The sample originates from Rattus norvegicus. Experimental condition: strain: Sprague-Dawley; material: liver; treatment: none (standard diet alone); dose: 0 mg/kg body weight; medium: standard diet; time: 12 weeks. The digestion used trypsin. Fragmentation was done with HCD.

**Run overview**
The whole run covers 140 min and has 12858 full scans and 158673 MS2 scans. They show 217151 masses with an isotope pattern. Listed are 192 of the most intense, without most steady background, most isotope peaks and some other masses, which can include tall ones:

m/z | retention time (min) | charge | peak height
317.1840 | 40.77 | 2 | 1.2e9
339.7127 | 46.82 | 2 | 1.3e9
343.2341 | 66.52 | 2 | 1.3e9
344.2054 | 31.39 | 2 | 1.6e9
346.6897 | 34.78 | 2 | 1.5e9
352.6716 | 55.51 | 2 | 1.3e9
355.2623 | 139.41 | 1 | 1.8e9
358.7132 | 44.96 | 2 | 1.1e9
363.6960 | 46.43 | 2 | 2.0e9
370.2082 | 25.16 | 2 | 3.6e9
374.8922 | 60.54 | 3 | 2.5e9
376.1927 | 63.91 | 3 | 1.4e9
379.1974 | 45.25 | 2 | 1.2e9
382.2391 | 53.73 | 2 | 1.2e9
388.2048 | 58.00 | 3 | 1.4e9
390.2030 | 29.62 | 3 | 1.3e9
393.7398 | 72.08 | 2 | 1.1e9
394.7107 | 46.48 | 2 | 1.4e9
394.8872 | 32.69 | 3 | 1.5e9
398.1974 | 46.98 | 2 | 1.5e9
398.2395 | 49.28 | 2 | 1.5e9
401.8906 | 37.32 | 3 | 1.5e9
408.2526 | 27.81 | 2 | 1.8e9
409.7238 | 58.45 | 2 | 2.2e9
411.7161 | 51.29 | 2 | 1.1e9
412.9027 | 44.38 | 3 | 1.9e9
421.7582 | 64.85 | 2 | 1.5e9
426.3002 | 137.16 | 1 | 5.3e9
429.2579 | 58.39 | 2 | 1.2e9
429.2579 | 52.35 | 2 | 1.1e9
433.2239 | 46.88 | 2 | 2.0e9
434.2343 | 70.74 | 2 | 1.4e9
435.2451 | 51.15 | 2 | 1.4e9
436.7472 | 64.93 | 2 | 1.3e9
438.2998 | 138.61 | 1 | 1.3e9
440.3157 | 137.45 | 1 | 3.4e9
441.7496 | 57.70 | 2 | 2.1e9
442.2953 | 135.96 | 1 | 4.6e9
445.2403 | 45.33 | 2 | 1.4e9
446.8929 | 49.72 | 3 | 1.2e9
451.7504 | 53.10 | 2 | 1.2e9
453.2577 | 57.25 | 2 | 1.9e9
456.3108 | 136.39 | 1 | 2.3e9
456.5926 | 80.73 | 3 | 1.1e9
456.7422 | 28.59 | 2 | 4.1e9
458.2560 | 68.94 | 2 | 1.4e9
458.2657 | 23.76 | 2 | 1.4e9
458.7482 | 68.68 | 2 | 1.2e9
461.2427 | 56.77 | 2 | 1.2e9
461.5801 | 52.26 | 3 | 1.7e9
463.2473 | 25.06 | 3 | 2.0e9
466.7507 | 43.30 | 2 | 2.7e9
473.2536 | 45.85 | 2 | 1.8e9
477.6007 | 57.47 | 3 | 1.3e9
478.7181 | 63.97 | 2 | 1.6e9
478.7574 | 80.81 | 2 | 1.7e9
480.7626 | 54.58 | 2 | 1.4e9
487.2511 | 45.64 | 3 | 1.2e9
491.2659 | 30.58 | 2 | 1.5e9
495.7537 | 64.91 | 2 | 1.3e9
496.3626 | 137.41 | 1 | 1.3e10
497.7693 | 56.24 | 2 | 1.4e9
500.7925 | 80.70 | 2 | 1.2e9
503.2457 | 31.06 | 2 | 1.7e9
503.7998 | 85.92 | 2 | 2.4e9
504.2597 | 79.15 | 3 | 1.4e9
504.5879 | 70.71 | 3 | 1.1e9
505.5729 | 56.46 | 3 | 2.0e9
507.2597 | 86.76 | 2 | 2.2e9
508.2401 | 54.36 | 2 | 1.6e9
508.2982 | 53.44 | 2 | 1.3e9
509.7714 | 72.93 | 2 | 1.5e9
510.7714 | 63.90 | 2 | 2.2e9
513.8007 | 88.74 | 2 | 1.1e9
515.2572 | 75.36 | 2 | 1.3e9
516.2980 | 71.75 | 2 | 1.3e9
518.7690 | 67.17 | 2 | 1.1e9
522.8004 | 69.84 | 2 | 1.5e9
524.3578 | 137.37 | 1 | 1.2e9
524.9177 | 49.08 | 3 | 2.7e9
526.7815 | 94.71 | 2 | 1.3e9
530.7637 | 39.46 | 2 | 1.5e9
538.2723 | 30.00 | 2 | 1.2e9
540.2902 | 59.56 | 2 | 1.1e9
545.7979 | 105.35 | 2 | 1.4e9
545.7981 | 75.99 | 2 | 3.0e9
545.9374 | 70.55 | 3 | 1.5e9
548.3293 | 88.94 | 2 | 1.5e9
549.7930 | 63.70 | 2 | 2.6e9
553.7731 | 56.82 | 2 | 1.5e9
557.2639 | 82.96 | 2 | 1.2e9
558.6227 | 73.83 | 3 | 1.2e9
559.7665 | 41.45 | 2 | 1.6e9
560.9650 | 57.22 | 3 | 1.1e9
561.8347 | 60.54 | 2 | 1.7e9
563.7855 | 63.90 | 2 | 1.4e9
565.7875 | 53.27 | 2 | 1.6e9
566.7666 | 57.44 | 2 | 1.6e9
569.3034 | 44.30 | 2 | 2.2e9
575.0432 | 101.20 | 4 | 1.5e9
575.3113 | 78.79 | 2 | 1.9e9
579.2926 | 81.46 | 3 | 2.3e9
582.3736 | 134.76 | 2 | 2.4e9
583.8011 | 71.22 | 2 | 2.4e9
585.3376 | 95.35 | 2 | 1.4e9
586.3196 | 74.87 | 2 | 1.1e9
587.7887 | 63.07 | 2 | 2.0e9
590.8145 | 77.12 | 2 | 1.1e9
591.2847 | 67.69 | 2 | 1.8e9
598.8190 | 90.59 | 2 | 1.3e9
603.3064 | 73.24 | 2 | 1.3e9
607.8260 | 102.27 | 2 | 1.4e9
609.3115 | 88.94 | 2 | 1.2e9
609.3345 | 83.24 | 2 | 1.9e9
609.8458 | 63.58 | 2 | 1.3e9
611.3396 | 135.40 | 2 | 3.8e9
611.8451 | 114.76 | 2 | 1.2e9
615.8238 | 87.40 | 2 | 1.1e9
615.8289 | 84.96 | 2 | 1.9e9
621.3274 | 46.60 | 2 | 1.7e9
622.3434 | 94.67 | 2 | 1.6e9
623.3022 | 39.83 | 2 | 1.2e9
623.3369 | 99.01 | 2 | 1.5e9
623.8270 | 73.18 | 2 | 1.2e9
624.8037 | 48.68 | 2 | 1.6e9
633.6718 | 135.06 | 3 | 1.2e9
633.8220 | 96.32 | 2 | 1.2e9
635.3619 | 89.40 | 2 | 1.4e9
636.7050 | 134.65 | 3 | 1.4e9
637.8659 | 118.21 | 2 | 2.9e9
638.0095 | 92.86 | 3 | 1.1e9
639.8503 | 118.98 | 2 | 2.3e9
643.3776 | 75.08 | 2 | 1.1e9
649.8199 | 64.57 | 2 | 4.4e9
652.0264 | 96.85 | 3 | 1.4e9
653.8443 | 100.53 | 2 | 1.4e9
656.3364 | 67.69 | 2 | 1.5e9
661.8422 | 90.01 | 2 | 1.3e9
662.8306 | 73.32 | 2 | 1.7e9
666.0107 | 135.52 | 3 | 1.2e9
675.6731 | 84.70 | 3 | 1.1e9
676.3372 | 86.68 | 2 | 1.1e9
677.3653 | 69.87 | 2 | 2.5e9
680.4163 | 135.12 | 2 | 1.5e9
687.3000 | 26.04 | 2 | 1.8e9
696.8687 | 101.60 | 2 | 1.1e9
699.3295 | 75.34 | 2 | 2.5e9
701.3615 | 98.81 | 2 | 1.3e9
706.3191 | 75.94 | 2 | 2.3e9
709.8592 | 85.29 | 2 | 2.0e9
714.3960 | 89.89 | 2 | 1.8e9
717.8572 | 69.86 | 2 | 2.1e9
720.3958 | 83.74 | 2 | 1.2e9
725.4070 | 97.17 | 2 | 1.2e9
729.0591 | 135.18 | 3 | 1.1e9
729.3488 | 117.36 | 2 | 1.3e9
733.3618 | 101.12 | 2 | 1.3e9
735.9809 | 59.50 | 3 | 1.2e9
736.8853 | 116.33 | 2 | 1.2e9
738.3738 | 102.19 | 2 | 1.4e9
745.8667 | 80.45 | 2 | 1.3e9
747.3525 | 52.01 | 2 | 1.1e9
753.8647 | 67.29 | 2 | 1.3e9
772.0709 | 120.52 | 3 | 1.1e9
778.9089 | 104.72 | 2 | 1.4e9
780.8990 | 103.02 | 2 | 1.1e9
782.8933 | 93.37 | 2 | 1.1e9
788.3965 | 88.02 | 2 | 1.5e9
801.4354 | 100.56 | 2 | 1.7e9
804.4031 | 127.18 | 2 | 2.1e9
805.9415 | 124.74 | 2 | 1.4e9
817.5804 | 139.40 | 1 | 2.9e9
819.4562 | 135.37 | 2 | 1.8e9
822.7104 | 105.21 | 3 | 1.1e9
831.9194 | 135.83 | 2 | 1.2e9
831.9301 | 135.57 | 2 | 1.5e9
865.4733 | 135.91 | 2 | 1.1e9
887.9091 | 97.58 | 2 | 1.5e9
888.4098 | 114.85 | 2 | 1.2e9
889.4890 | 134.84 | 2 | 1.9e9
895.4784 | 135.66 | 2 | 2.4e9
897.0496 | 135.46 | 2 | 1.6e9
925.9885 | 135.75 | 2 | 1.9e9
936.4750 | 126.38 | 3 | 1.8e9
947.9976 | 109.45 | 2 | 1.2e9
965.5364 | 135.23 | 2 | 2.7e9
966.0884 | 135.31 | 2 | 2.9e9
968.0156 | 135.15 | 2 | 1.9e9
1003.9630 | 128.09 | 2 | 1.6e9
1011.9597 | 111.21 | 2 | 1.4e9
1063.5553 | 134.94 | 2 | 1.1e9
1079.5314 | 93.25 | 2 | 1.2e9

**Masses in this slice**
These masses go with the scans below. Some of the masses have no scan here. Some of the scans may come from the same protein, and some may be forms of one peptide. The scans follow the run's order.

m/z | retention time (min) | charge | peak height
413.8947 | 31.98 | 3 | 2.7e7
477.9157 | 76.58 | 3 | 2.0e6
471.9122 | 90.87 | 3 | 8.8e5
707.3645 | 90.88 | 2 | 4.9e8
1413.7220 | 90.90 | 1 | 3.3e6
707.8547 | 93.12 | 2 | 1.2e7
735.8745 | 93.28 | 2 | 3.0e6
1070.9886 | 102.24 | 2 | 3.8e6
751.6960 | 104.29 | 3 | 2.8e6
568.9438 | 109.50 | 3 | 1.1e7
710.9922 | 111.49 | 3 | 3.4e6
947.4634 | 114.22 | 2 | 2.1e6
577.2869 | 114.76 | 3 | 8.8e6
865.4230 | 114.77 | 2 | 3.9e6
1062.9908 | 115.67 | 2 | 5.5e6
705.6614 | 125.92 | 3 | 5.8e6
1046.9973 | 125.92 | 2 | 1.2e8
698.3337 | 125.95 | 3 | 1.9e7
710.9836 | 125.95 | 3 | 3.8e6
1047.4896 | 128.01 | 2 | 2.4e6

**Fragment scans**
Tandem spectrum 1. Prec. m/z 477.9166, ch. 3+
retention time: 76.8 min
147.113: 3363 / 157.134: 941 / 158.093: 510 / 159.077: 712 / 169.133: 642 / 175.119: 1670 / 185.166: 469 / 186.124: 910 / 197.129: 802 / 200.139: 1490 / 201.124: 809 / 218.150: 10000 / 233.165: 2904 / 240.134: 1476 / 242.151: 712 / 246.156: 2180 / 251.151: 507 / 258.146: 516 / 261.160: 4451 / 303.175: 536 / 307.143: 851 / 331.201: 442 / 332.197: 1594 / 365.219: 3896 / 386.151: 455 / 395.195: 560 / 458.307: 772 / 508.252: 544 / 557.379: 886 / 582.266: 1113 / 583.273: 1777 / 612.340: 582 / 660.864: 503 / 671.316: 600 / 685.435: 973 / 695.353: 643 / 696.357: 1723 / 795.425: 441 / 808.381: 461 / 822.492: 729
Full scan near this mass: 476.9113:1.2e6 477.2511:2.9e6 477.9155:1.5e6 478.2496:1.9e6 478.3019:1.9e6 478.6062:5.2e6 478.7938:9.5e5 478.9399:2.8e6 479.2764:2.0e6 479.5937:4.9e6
Best hit: unassigned

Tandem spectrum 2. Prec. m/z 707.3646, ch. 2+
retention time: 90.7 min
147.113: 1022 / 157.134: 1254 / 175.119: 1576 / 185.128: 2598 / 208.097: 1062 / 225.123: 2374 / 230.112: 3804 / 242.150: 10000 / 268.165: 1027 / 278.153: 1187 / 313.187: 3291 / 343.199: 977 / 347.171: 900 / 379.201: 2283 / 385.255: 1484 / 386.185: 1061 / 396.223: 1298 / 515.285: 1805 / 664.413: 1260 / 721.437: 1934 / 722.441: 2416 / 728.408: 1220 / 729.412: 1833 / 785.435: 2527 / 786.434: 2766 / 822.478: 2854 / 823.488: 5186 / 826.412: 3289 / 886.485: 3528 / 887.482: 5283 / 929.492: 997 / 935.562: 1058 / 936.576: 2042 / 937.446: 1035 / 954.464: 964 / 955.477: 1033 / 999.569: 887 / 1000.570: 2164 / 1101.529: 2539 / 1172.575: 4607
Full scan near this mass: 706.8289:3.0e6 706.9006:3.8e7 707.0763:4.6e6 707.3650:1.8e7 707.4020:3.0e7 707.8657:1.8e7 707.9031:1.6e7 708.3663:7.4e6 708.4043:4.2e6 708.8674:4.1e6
Best hit: LQAFQGYQVTMK
P(correct): 99%
Assigned peaks: 242.150 -> b2 | 1172.575 -> y10 | 313.187 -> b3 | 826.412 -> y7 | 1101.529 -> y9 | 225.123 -> b2-NH3 | 379.201 -> y3 | 278.153 -> y2 | 937.446 -> y8-NH3 | 147.113 -> y1 | 954.464 -> y8 | 347.171 -> internal QAF

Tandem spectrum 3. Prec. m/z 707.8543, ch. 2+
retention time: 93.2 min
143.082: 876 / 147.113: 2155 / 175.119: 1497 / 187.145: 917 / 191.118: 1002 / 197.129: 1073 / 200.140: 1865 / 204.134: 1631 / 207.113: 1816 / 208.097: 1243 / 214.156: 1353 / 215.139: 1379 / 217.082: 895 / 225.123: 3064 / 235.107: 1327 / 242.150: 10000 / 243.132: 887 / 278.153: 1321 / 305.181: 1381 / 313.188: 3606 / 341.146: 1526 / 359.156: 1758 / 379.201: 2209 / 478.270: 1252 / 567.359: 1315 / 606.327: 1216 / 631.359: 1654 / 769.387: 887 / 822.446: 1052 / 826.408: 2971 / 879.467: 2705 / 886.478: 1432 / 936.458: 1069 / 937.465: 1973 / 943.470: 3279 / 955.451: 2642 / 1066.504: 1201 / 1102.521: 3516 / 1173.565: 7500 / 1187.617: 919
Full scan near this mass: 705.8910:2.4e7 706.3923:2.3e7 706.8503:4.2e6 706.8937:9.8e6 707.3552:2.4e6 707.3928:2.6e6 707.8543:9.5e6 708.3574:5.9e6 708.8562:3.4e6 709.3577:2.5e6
Compared with scan 2, this peptide measures about 0.98 Da heavier. Shared peaks include that scan's b2, b3, y1, y2, y3 and y7. Moved by the same mass: scan 2's y8 to 955.451, y9 to 1102.521, y10 to 1173.565.
Best hit: LQAFQ(deam)GYQVTMK
P(correct): 99%
Assigned peaks: 242.150 -> b2 | 1173.565 -> y10 | 313.188 -> b3 | 1102.521 -> y9 | 225.123 -> b2-NH3 | 826.408 -> y7 | 955.451 -> y8 | 379.201 -> y3 | 147.113 -> y1 | 214.156 -> a2 | 278.153 -> y2 | 478.270 -> y4 | 606.327 -> y5 | 769.387 -> y6

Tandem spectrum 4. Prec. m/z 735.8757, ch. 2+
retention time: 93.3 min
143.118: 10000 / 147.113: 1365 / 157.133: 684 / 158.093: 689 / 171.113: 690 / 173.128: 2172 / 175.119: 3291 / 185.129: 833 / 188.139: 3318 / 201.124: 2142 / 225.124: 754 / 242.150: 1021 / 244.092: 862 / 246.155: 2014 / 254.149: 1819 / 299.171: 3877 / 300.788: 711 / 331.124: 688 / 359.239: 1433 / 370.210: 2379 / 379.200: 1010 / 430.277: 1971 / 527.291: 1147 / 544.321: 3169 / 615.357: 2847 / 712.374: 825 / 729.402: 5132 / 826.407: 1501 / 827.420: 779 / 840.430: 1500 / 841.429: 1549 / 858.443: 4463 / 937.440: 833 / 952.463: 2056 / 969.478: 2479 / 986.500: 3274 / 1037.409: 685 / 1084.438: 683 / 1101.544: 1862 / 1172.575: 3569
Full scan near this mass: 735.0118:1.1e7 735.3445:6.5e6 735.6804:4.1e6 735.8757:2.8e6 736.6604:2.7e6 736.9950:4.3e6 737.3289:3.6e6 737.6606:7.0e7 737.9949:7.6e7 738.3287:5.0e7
Relative to scan 2, this peptide measures about 57.02 Da heavier. The peaks in common include that scan's y1, y3, y7, y9 and y10. Shifted by that mass: that scan's b2 to 299.171, b3 to 370.210.
Best hit: (cam)-LQAFQGYQVTMK
P(correct): 85%
Assigned peaks: 143.118 -> a1 | 299.171 -> b2 | 1172.575 -> y10 | 370.210 -> b3 | 1101.544 -> y9 | 826.407 -> y7 | 147.113 -> y1 | 379.200 -> y3 | 937.440 -> y8-NH3 | 171.113 -> b1

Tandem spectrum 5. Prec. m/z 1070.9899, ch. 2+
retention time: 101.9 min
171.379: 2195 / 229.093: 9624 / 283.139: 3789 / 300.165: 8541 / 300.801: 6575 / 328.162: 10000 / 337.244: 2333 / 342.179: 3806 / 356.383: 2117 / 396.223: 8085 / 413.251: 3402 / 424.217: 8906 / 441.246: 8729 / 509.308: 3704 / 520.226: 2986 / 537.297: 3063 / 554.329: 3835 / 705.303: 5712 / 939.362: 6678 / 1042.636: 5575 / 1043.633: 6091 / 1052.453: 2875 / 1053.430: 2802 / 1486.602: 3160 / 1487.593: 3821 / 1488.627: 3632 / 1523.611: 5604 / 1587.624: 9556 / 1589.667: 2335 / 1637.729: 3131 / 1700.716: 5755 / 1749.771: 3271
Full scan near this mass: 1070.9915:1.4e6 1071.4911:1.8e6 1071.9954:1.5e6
Best hit: GGNVLITDTW(diox)ISM(ox)GQEDEK
P(correct): 85%
Assigned peaks: 328.162 -> b4 | 229.093 -> b3 | 1587.624 -> y13 | 424.217 -> b5-NH3 | 441.246 -> b5 | 300.165 -> a4 | 939.362 -> y8 | 1700.716 -> y14 | 705.303 -> y6 | 554.329 -> b6 | 1487.593 -> y12 isotope | 413.251 -> a5 | 1486.602 -> y12 | 537.297 -> b6-NH3 | 520.226 -> y4 | 1052.453 -> y9

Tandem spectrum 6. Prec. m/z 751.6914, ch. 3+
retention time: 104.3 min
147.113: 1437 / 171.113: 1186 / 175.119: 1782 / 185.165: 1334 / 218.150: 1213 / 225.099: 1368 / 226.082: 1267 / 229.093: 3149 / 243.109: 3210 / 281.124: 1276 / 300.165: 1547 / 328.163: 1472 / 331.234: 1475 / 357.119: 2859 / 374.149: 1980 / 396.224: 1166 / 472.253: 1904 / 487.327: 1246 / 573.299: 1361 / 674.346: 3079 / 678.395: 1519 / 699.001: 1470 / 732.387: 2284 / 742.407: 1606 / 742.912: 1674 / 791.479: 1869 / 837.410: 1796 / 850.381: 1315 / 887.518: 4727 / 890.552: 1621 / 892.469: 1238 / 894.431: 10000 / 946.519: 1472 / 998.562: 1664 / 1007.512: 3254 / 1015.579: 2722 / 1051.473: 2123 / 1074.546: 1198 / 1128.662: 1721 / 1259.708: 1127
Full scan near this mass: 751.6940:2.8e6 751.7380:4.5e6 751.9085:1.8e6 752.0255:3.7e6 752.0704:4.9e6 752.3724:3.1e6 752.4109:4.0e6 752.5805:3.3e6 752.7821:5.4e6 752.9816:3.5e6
Best hit: GGNVLITDTW(diox)ISMGQEDEKK
P(correct): 35%
Assigned peaks: 229.093 -> b3 | 1051.473 -> y9 | 300.165 -> a4 | 328.163 -> b4 | 147.113 -> y1 | 850.381 -> y14++

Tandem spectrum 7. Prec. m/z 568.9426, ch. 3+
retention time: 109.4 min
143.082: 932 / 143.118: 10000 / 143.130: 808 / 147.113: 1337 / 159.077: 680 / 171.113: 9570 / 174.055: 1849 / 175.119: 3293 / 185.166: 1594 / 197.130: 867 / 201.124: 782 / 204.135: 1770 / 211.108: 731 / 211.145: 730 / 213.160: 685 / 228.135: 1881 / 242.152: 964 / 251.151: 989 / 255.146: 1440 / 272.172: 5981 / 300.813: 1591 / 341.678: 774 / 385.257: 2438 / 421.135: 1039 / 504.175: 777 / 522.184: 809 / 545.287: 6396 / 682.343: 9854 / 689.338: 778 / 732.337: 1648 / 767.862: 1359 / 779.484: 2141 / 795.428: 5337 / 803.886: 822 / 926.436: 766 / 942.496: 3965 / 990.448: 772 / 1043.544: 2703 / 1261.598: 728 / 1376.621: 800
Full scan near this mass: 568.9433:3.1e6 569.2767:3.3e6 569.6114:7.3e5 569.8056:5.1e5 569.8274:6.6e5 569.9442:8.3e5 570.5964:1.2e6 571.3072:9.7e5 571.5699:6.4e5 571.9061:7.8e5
Best hit: VAASDW(diox)TFLHC(cam)LPR
P(correct): 85%
Assigned peaks: 143.118 -> a2 | 682.343 -> y5 | 171.113 -> b2 | 545.287 -> y4 | 272.172 -> y2 | 795.428 -> y6 | 942.496 -> y7 | 175.119 -> y1 | 1043.544 -> y8 | 385.257 -> y3 | 732.337 -> y11++ | 255.146 -> y2-NH3 | 767.862 -> y12++ | 421.135 -> internal SDW(diox) | 251.151 -> internal LH | 242.152 -> b3 | 143.082 -> internal AA | 522.184 -> internal SDW(diox)T | 1376.621 -> y10 | 341.678 -> y5++ | 211.145 -> internal LP | 1261.598 -> y9 | 159.077 -> internal AS

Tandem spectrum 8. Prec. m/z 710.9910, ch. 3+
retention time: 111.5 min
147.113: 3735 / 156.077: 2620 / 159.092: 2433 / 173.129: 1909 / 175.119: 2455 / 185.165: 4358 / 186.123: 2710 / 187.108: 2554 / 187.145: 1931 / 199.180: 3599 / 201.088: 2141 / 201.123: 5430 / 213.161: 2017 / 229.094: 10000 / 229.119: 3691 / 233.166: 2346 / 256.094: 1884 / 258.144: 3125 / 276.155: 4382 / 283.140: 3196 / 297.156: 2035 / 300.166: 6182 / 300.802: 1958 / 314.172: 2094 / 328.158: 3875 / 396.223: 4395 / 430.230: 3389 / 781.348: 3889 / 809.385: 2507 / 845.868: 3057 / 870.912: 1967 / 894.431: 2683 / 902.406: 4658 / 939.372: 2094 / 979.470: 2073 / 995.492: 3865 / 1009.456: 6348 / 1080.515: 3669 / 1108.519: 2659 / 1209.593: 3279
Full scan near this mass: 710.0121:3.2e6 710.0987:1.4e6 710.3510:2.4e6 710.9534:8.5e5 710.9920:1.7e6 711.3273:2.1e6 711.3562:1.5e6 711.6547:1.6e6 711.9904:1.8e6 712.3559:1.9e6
Best hit: GGNVLITDTWISM(ox)GQEDEK + a sodium ion in place of a proton (+21.982 Da) (site open)
P(correct): 40%
Assigned peaks: 229.094 -> b3 | 300.166 -> a4 | 902.406 -> y15++ | 276.155 -> y2 | 328.158 -> b4 | 147.113 -> y1 | 258.144 -> y2-H2O | 845.868 -> y14++ | 159.092 -> imm W | 939.372 -> y8

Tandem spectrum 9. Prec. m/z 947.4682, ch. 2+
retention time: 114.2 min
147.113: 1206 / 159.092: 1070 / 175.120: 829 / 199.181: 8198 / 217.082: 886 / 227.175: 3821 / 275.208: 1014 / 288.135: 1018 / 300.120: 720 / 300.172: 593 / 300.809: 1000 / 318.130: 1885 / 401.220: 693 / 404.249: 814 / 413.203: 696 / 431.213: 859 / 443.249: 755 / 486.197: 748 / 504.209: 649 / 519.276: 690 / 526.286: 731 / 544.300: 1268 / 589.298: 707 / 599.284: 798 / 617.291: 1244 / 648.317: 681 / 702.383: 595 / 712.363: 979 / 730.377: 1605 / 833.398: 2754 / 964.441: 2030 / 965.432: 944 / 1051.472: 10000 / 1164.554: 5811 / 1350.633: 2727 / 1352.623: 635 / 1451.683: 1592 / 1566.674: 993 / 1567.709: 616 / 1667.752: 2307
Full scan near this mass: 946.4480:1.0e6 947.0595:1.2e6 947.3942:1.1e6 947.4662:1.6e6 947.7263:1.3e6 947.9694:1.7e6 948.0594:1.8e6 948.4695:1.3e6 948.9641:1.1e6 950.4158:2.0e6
Best hit: LITDTWISMGQEDEKK
P(correct): 99%
Assigned peaks: 1051.472 -> y9 | 199.181 -> a2 | 1164.554 -> y10 | 227.175 -> b2 | 833.398 -> y7 | 1350.633 -> y11 | 1667.752 -> y14 | 964.441 -> y8 | 318.130 -> internal TDT | 730.377 -> b6 | 1451.683 -> y12 | 544.300 -> b5 | 147.113 -> y1 | 159.092 -> imm W | 288.135 -> internal TW | 275.208 -> y2 | 712.363 -> b6-H2O | 217.082 -> internal TD | 431.213 -> internal ITDT | 404.249 -> y3 | 443.249 -> b4 | 526.286 -> b5-H2O | 300.120 -> internal TDT-H2O | 401.220 -> internal TWI | 519.276 -> y4 | 648.317 -> y5 | 504.209 -> internal TDTW | 702.383 -> a6 | 300.172 -> internal WI

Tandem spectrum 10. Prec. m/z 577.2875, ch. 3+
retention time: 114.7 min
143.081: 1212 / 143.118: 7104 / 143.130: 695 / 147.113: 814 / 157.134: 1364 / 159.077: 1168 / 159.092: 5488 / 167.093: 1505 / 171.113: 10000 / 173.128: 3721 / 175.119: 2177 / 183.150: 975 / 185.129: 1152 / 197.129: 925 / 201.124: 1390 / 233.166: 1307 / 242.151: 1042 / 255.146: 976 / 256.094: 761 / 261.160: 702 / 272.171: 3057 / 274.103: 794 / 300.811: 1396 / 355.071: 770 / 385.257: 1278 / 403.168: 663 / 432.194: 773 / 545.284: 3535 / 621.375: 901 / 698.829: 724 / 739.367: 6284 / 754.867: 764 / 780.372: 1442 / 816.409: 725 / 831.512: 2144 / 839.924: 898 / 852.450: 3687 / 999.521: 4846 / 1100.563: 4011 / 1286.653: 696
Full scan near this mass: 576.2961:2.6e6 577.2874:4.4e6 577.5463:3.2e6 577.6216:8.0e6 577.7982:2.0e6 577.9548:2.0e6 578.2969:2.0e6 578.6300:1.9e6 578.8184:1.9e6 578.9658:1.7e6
Compared with scan 7, the neutral mass is about 25.03 Da heavier. Shared peaks include that scan's b2, b3, y1, y2, y3 and y4. Moved by the same mass, divided by the ion's charge: that scan's y9 to 1286.653, y12++ to 780.372.
Best hit: VAASDWTFLH(cam)C(cam)LPR
P(correct): 90%
Assigned peaks: 171.113 -> b2 | 143.118 -> a2 | 739.367 -> y5 | 159.092 -> imm W | 999.521 -> y7 | 1100.563 -> y8 | 852.450 -> y6 | 545.284 -> y4 | 272.171 -> y2 | 175.119 -> y1 | 780.372 -> y12++ | 233.166 -> internal FL-CO | 385.257 -> y3 | 143.081 -> internal AA | 159.077 -> internal AS | 242.151 -> b3 | 255.146 -> y2-NH3 | 274.103 -> internal ASD | 256.094 -> internal ASD-H2O | 261.160 -> internal FL | 1286.653 -> y9

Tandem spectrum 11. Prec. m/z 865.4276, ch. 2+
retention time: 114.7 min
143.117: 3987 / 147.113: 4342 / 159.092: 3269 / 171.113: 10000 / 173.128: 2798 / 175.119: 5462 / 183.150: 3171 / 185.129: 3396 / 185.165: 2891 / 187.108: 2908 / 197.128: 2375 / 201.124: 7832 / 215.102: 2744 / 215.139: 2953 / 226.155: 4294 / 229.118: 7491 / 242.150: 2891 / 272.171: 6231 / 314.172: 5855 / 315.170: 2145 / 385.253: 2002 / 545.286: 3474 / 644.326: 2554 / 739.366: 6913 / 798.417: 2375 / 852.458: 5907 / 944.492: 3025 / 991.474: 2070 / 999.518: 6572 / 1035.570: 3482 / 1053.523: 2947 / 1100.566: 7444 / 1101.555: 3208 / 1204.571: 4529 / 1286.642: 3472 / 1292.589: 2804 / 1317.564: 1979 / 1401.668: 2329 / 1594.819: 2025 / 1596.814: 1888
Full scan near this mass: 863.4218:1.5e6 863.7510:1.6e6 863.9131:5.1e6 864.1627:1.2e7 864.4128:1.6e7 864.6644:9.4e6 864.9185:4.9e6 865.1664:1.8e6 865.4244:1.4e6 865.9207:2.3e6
Same neutral mass as scan 10, at another charge and at about the same time. Recurring here: scan 10's y2, y3, y4, y5, y6, y7, y8 and y9.
Best hit: VAASDWTFLH(cam)C(cam)LPR
P(correct): 90%
Assigned peaks: 171.113 -> b2 | 1100.566 -> y8 | 739.366 -> y5 | 999.518 -> y7 | 272.171 -> y2 | 852.458 -> y6 | 175.119 -> y1 | 143.117 -> a2 | 545.286 -> y4 | 1286.642 -> y9 | 159.092 -> imm W | 242.150 -> b3 | 1401.668 -> y10 | 385.253 -> y3

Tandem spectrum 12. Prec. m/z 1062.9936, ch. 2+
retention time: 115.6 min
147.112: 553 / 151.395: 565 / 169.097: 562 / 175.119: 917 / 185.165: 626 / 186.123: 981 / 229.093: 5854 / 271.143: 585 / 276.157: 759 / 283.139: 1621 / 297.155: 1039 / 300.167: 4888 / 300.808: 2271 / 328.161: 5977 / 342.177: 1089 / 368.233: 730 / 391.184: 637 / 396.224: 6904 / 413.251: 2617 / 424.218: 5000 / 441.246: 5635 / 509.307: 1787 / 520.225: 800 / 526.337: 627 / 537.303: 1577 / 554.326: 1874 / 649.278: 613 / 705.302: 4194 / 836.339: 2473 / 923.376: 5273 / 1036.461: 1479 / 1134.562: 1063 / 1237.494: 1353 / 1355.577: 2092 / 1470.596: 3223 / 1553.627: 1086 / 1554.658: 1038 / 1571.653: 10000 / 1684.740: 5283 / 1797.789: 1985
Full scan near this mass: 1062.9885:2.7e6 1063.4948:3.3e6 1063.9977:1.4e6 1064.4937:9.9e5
Compared with scan 5, the neutral mass is about 15.99 Da lighter. Shared peaks include scan 5's b3, b4, b5, b6, y4 and y6. Shifted by that mass: scan 5's y8 to 923.376, y9 to 1036.461, y12 to 1470.596, y13 to 1571.653, y14 to 1684.740.
Best hit: GGNVLITDTW(diox)ISMGQEDEK
P(correct): 90%
Assigned peaks: 1571.653 -> y13 | 328.161 -> b4 | 229.093 -> b3 | 441.246 -> b5 | 1684.740 -> y14 | 923.376 -> y8 | 424.218 -> b5-NH3 | 300.167 -> a4 | 705.302 -> y6 | 1470.596 -> y12 | 413.251 -> a5 | 836.339 -> y7 | 1355.577 -> y11 | 554.326 -> b6 | 537.303 -> b6-NH3 | 1036.461 -> y9 | 1237.494 -> y10-NH3 | 1553.627 -> y13-H2O | 520.225 -> y4 | 276.157 -> y2 | 391.184 -> y3 | 526.337 -> a6 | 271.143 -> internal GNV | 147.112 -> y1

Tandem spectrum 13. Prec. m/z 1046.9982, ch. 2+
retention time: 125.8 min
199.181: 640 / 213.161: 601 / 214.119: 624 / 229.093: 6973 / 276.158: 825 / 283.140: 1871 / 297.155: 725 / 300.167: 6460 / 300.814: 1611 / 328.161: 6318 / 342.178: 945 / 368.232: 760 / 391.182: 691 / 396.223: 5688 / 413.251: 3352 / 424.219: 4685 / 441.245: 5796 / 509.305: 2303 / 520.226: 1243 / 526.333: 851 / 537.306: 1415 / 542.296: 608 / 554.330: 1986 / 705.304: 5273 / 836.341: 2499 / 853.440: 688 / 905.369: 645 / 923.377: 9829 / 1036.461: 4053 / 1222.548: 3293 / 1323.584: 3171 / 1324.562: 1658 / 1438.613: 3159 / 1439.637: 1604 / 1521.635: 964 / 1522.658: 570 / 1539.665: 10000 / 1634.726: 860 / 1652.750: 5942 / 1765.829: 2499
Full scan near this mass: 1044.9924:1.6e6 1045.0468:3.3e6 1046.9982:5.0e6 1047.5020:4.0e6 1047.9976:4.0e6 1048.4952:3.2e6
Compared with scan 12, the neutral mass is about 31.99 Da lighter. Shared peaks include that scan's b6, y2, y3, y4, y6, y7, y8 and y9. Shifted by that mass: that scan's y11 to 1323.584, y12 to 1438.613, y13 to 1539.665, y14 to 1652.750.
Best hit: GGNVLITDTWISMGQEDEK
P(correct): 99%
Assigned peaks: 1539.665 -> y13 | 923.377 -> y8 | 229.093 -> b3 | 300.167 -> a4 | 328.161 -> b4 | 1652.750 -> y14 | 441.245 -> b5 | 705.304 -> y6 | 424.219 -> b5-NH3 | 1036.461 -> y9 | 413.251 -> a5 | 1222.548 -> y10 | 1323.584 -> y11 | 1438.613 -> y12 | 836.341 -> y7 | 1765.829 -> y15 | 554.330 -> b6 | 537.306 -> b6-NH3 | 520.226 -> y4 | 1634.726 -> y14-H2O | 526.333 -> a6 | 276.158 -> y2 | 391.182 -> y3 | 853.440 -> b9-H2O | 905.369 -> y8-H2O | 214.119 -> internal NV | 213.161 -> internal VL

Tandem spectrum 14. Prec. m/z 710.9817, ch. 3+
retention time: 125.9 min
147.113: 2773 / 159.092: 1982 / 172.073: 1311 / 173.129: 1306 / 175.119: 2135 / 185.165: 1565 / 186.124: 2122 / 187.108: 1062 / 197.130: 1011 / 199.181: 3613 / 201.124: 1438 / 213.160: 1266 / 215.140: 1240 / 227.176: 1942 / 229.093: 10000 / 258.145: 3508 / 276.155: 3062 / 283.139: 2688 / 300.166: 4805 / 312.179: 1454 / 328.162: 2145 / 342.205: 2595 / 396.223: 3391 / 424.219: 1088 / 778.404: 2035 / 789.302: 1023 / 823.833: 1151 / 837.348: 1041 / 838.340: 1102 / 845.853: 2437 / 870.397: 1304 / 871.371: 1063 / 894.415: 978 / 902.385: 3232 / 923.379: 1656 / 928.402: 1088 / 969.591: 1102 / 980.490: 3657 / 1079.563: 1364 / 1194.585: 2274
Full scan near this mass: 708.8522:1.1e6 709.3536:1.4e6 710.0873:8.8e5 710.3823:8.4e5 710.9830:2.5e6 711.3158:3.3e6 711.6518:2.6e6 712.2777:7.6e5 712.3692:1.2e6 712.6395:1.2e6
Best hit: GGNVLITDTWISMGQEDEK with a calcium ion in place of two protons (+37.947 Da) (unlocalised)
P(correct): 40%
Assigned peaks: 229.093 -> b3 | 300.166 -> a4 | 258.145 -> y2-H2O | 902.385 -> y15++ | 276.155 -> y2 | 147.113 -> y1 | 845.853 -> y14++ | 328.162 -> b4 | 159.092 -> imm W | 923.379 -> y8 | 424.219 -> b5-NH3 | 789.302 -> y13++

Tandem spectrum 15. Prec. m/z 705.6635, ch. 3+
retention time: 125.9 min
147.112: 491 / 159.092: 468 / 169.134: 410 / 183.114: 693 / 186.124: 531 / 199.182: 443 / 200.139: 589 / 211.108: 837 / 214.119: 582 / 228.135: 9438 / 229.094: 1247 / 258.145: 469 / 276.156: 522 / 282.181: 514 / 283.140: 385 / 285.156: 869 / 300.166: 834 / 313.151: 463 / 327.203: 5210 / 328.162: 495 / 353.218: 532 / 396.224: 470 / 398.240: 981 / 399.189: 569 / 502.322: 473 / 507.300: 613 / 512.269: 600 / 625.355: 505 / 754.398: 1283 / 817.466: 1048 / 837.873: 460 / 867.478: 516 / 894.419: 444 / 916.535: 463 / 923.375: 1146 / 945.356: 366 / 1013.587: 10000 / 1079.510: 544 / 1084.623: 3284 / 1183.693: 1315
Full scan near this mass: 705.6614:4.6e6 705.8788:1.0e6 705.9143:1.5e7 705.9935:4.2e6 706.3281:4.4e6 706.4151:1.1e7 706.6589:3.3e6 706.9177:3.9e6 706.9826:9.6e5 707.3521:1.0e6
Best hit: GGNVLITDTWISMGQEDEK, carrying a sodium ion in place of a proton (+21.982 Da) at an undetermined site
P(correct): 40%
Assigned peaks: 229.094 -> b3 | 923.375 -> y8 | 300.166 -> a4 | 1079.510 -> b10 | 276.156 -> y2 | 328.162 -> b4 | 147.112 -> y1 | 258.145 -> y2-H2O | 159.092 -> imm W | 837.873 -> y14++ | 894.419 -> y15++

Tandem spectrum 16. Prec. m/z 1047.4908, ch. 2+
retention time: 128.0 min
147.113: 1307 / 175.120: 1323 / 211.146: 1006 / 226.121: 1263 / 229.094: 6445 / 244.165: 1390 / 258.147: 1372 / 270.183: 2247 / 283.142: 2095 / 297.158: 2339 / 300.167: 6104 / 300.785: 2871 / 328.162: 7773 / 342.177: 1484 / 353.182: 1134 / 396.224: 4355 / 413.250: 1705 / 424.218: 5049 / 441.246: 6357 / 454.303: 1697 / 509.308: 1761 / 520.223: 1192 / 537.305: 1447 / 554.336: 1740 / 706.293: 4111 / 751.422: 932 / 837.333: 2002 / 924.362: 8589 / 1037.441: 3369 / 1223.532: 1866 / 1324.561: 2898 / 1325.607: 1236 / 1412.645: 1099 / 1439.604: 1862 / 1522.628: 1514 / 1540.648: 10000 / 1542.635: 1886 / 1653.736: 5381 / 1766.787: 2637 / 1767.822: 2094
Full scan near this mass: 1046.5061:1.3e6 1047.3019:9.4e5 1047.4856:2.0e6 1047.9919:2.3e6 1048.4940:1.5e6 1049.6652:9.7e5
Relative to scan 13, this peptide measures about 0.99 Da heavier. Shared peaks include scan 13's b3, b4, b5, b6 and y4. Shifted by that mass: scan 13's y6 to 706.293, y7 to 837.333, y8 to 924.362, y9 to 1037.441, y10 to 1223.532.
Best hit: GGNVLITDTWISMGQ(deam)EDEK
P(correct): 98%
Assigned peaks: 1540.648 -> y13 | 924.362 -> y8 | 328.162 -> b4 | 229.094 -> b3 | 441.246 -> b5 | 300.167 -> a4 | 1653.736 -> y14 | 424.218 -> b5-NH3 | 706.293 -> y6 | 1037.441 -> y9 | 1324.561 -> y11 | 837.333 -> y7 | 1223.532 -> y10 | 1439.604 -> y12 | 554.336 -> b6 | 413.250 -> a5 | 1522.628 -> y13-H2O | 537.305 -> b6-NH3 | 258.147 -> y2-H2O | 147.113 -> y1 | 520.223 -> y4

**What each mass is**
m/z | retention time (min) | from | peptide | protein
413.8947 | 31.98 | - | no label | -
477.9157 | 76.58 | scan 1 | no label | -
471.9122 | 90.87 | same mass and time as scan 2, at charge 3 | LQAFQGYQVTMK | Otc
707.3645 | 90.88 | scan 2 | LQAFQGYQVTMK | Otc
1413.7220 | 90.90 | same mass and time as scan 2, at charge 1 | LQAFQGYQVTMK | Otc
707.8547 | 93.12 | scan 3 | LQAFQ(deam)GYQVTMK | Otc
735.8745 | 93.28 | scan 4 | (cam)-LQAFQGYQVTMK | Otc
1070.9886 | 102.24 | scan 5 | GGNVLITDTW(diox)ISM(ox)GQEDEK | Otc
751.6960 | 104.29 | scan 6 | GGNVLITDTW(diox)ISMGQEDEKK (only a guess) | Otc, if the peptide is right
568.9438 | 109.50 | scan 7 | VAASDW(diox)TFLHC(cam)LPR | Otc
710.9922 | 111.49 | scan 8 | GGNVLITDTWISM(ox)GQEDEK and a sodium ion in place of a proton (+21.982 Da), position not fixed by the fragments (only a guess) | Otc, if the peptide is right
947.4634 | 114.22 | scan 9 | LITDTWISMGQEDEKK | Otc
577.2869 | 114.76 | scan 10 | VAASDWTFLH(cam)C(cam)LPR | Otc
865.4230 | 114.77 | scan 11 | VAASDWTFLH(cam)C(cam)LPR | Otc
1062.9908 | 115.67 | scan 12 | GGNVLITDTW(diox)ISMGQEDEK | Otc
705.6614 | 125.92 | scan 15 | GGNVLITDTWISMGQEDEK, carrying a sodium ion in place of a proton (+21.982 Da) at an undetermined site (only a guess) | Otc, if the peptide is right
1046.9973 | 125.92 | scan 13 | GGNVLITDTWISMGQEDEK | Otc
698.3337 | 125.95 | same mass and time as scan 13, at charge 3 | GGNVLITDTWISMGQEDEK | Otc
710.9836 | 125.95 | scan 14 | GGNVLITDTWISMGQEDEK with a calcium ion in place of two protons (+37.947 Da) (unlocalised) (only a guess) | Otc, if the peptide is right
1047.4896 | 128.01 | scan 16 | GGNVLITDTWISMGQ(deam)EDEK | Otc

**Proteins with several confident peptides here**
- Scans 2, 3, 4, 5, 7, 9, 10, 11, 12, 13 and 16: 4 peptides of Ornithine transcarbamylase, mitochondrial (Otc, P00481). These scans cover residues 256-275, 278-289 and 293-306 of its 354 residues. Scans 6, 8, 14 and 15 may belong here too.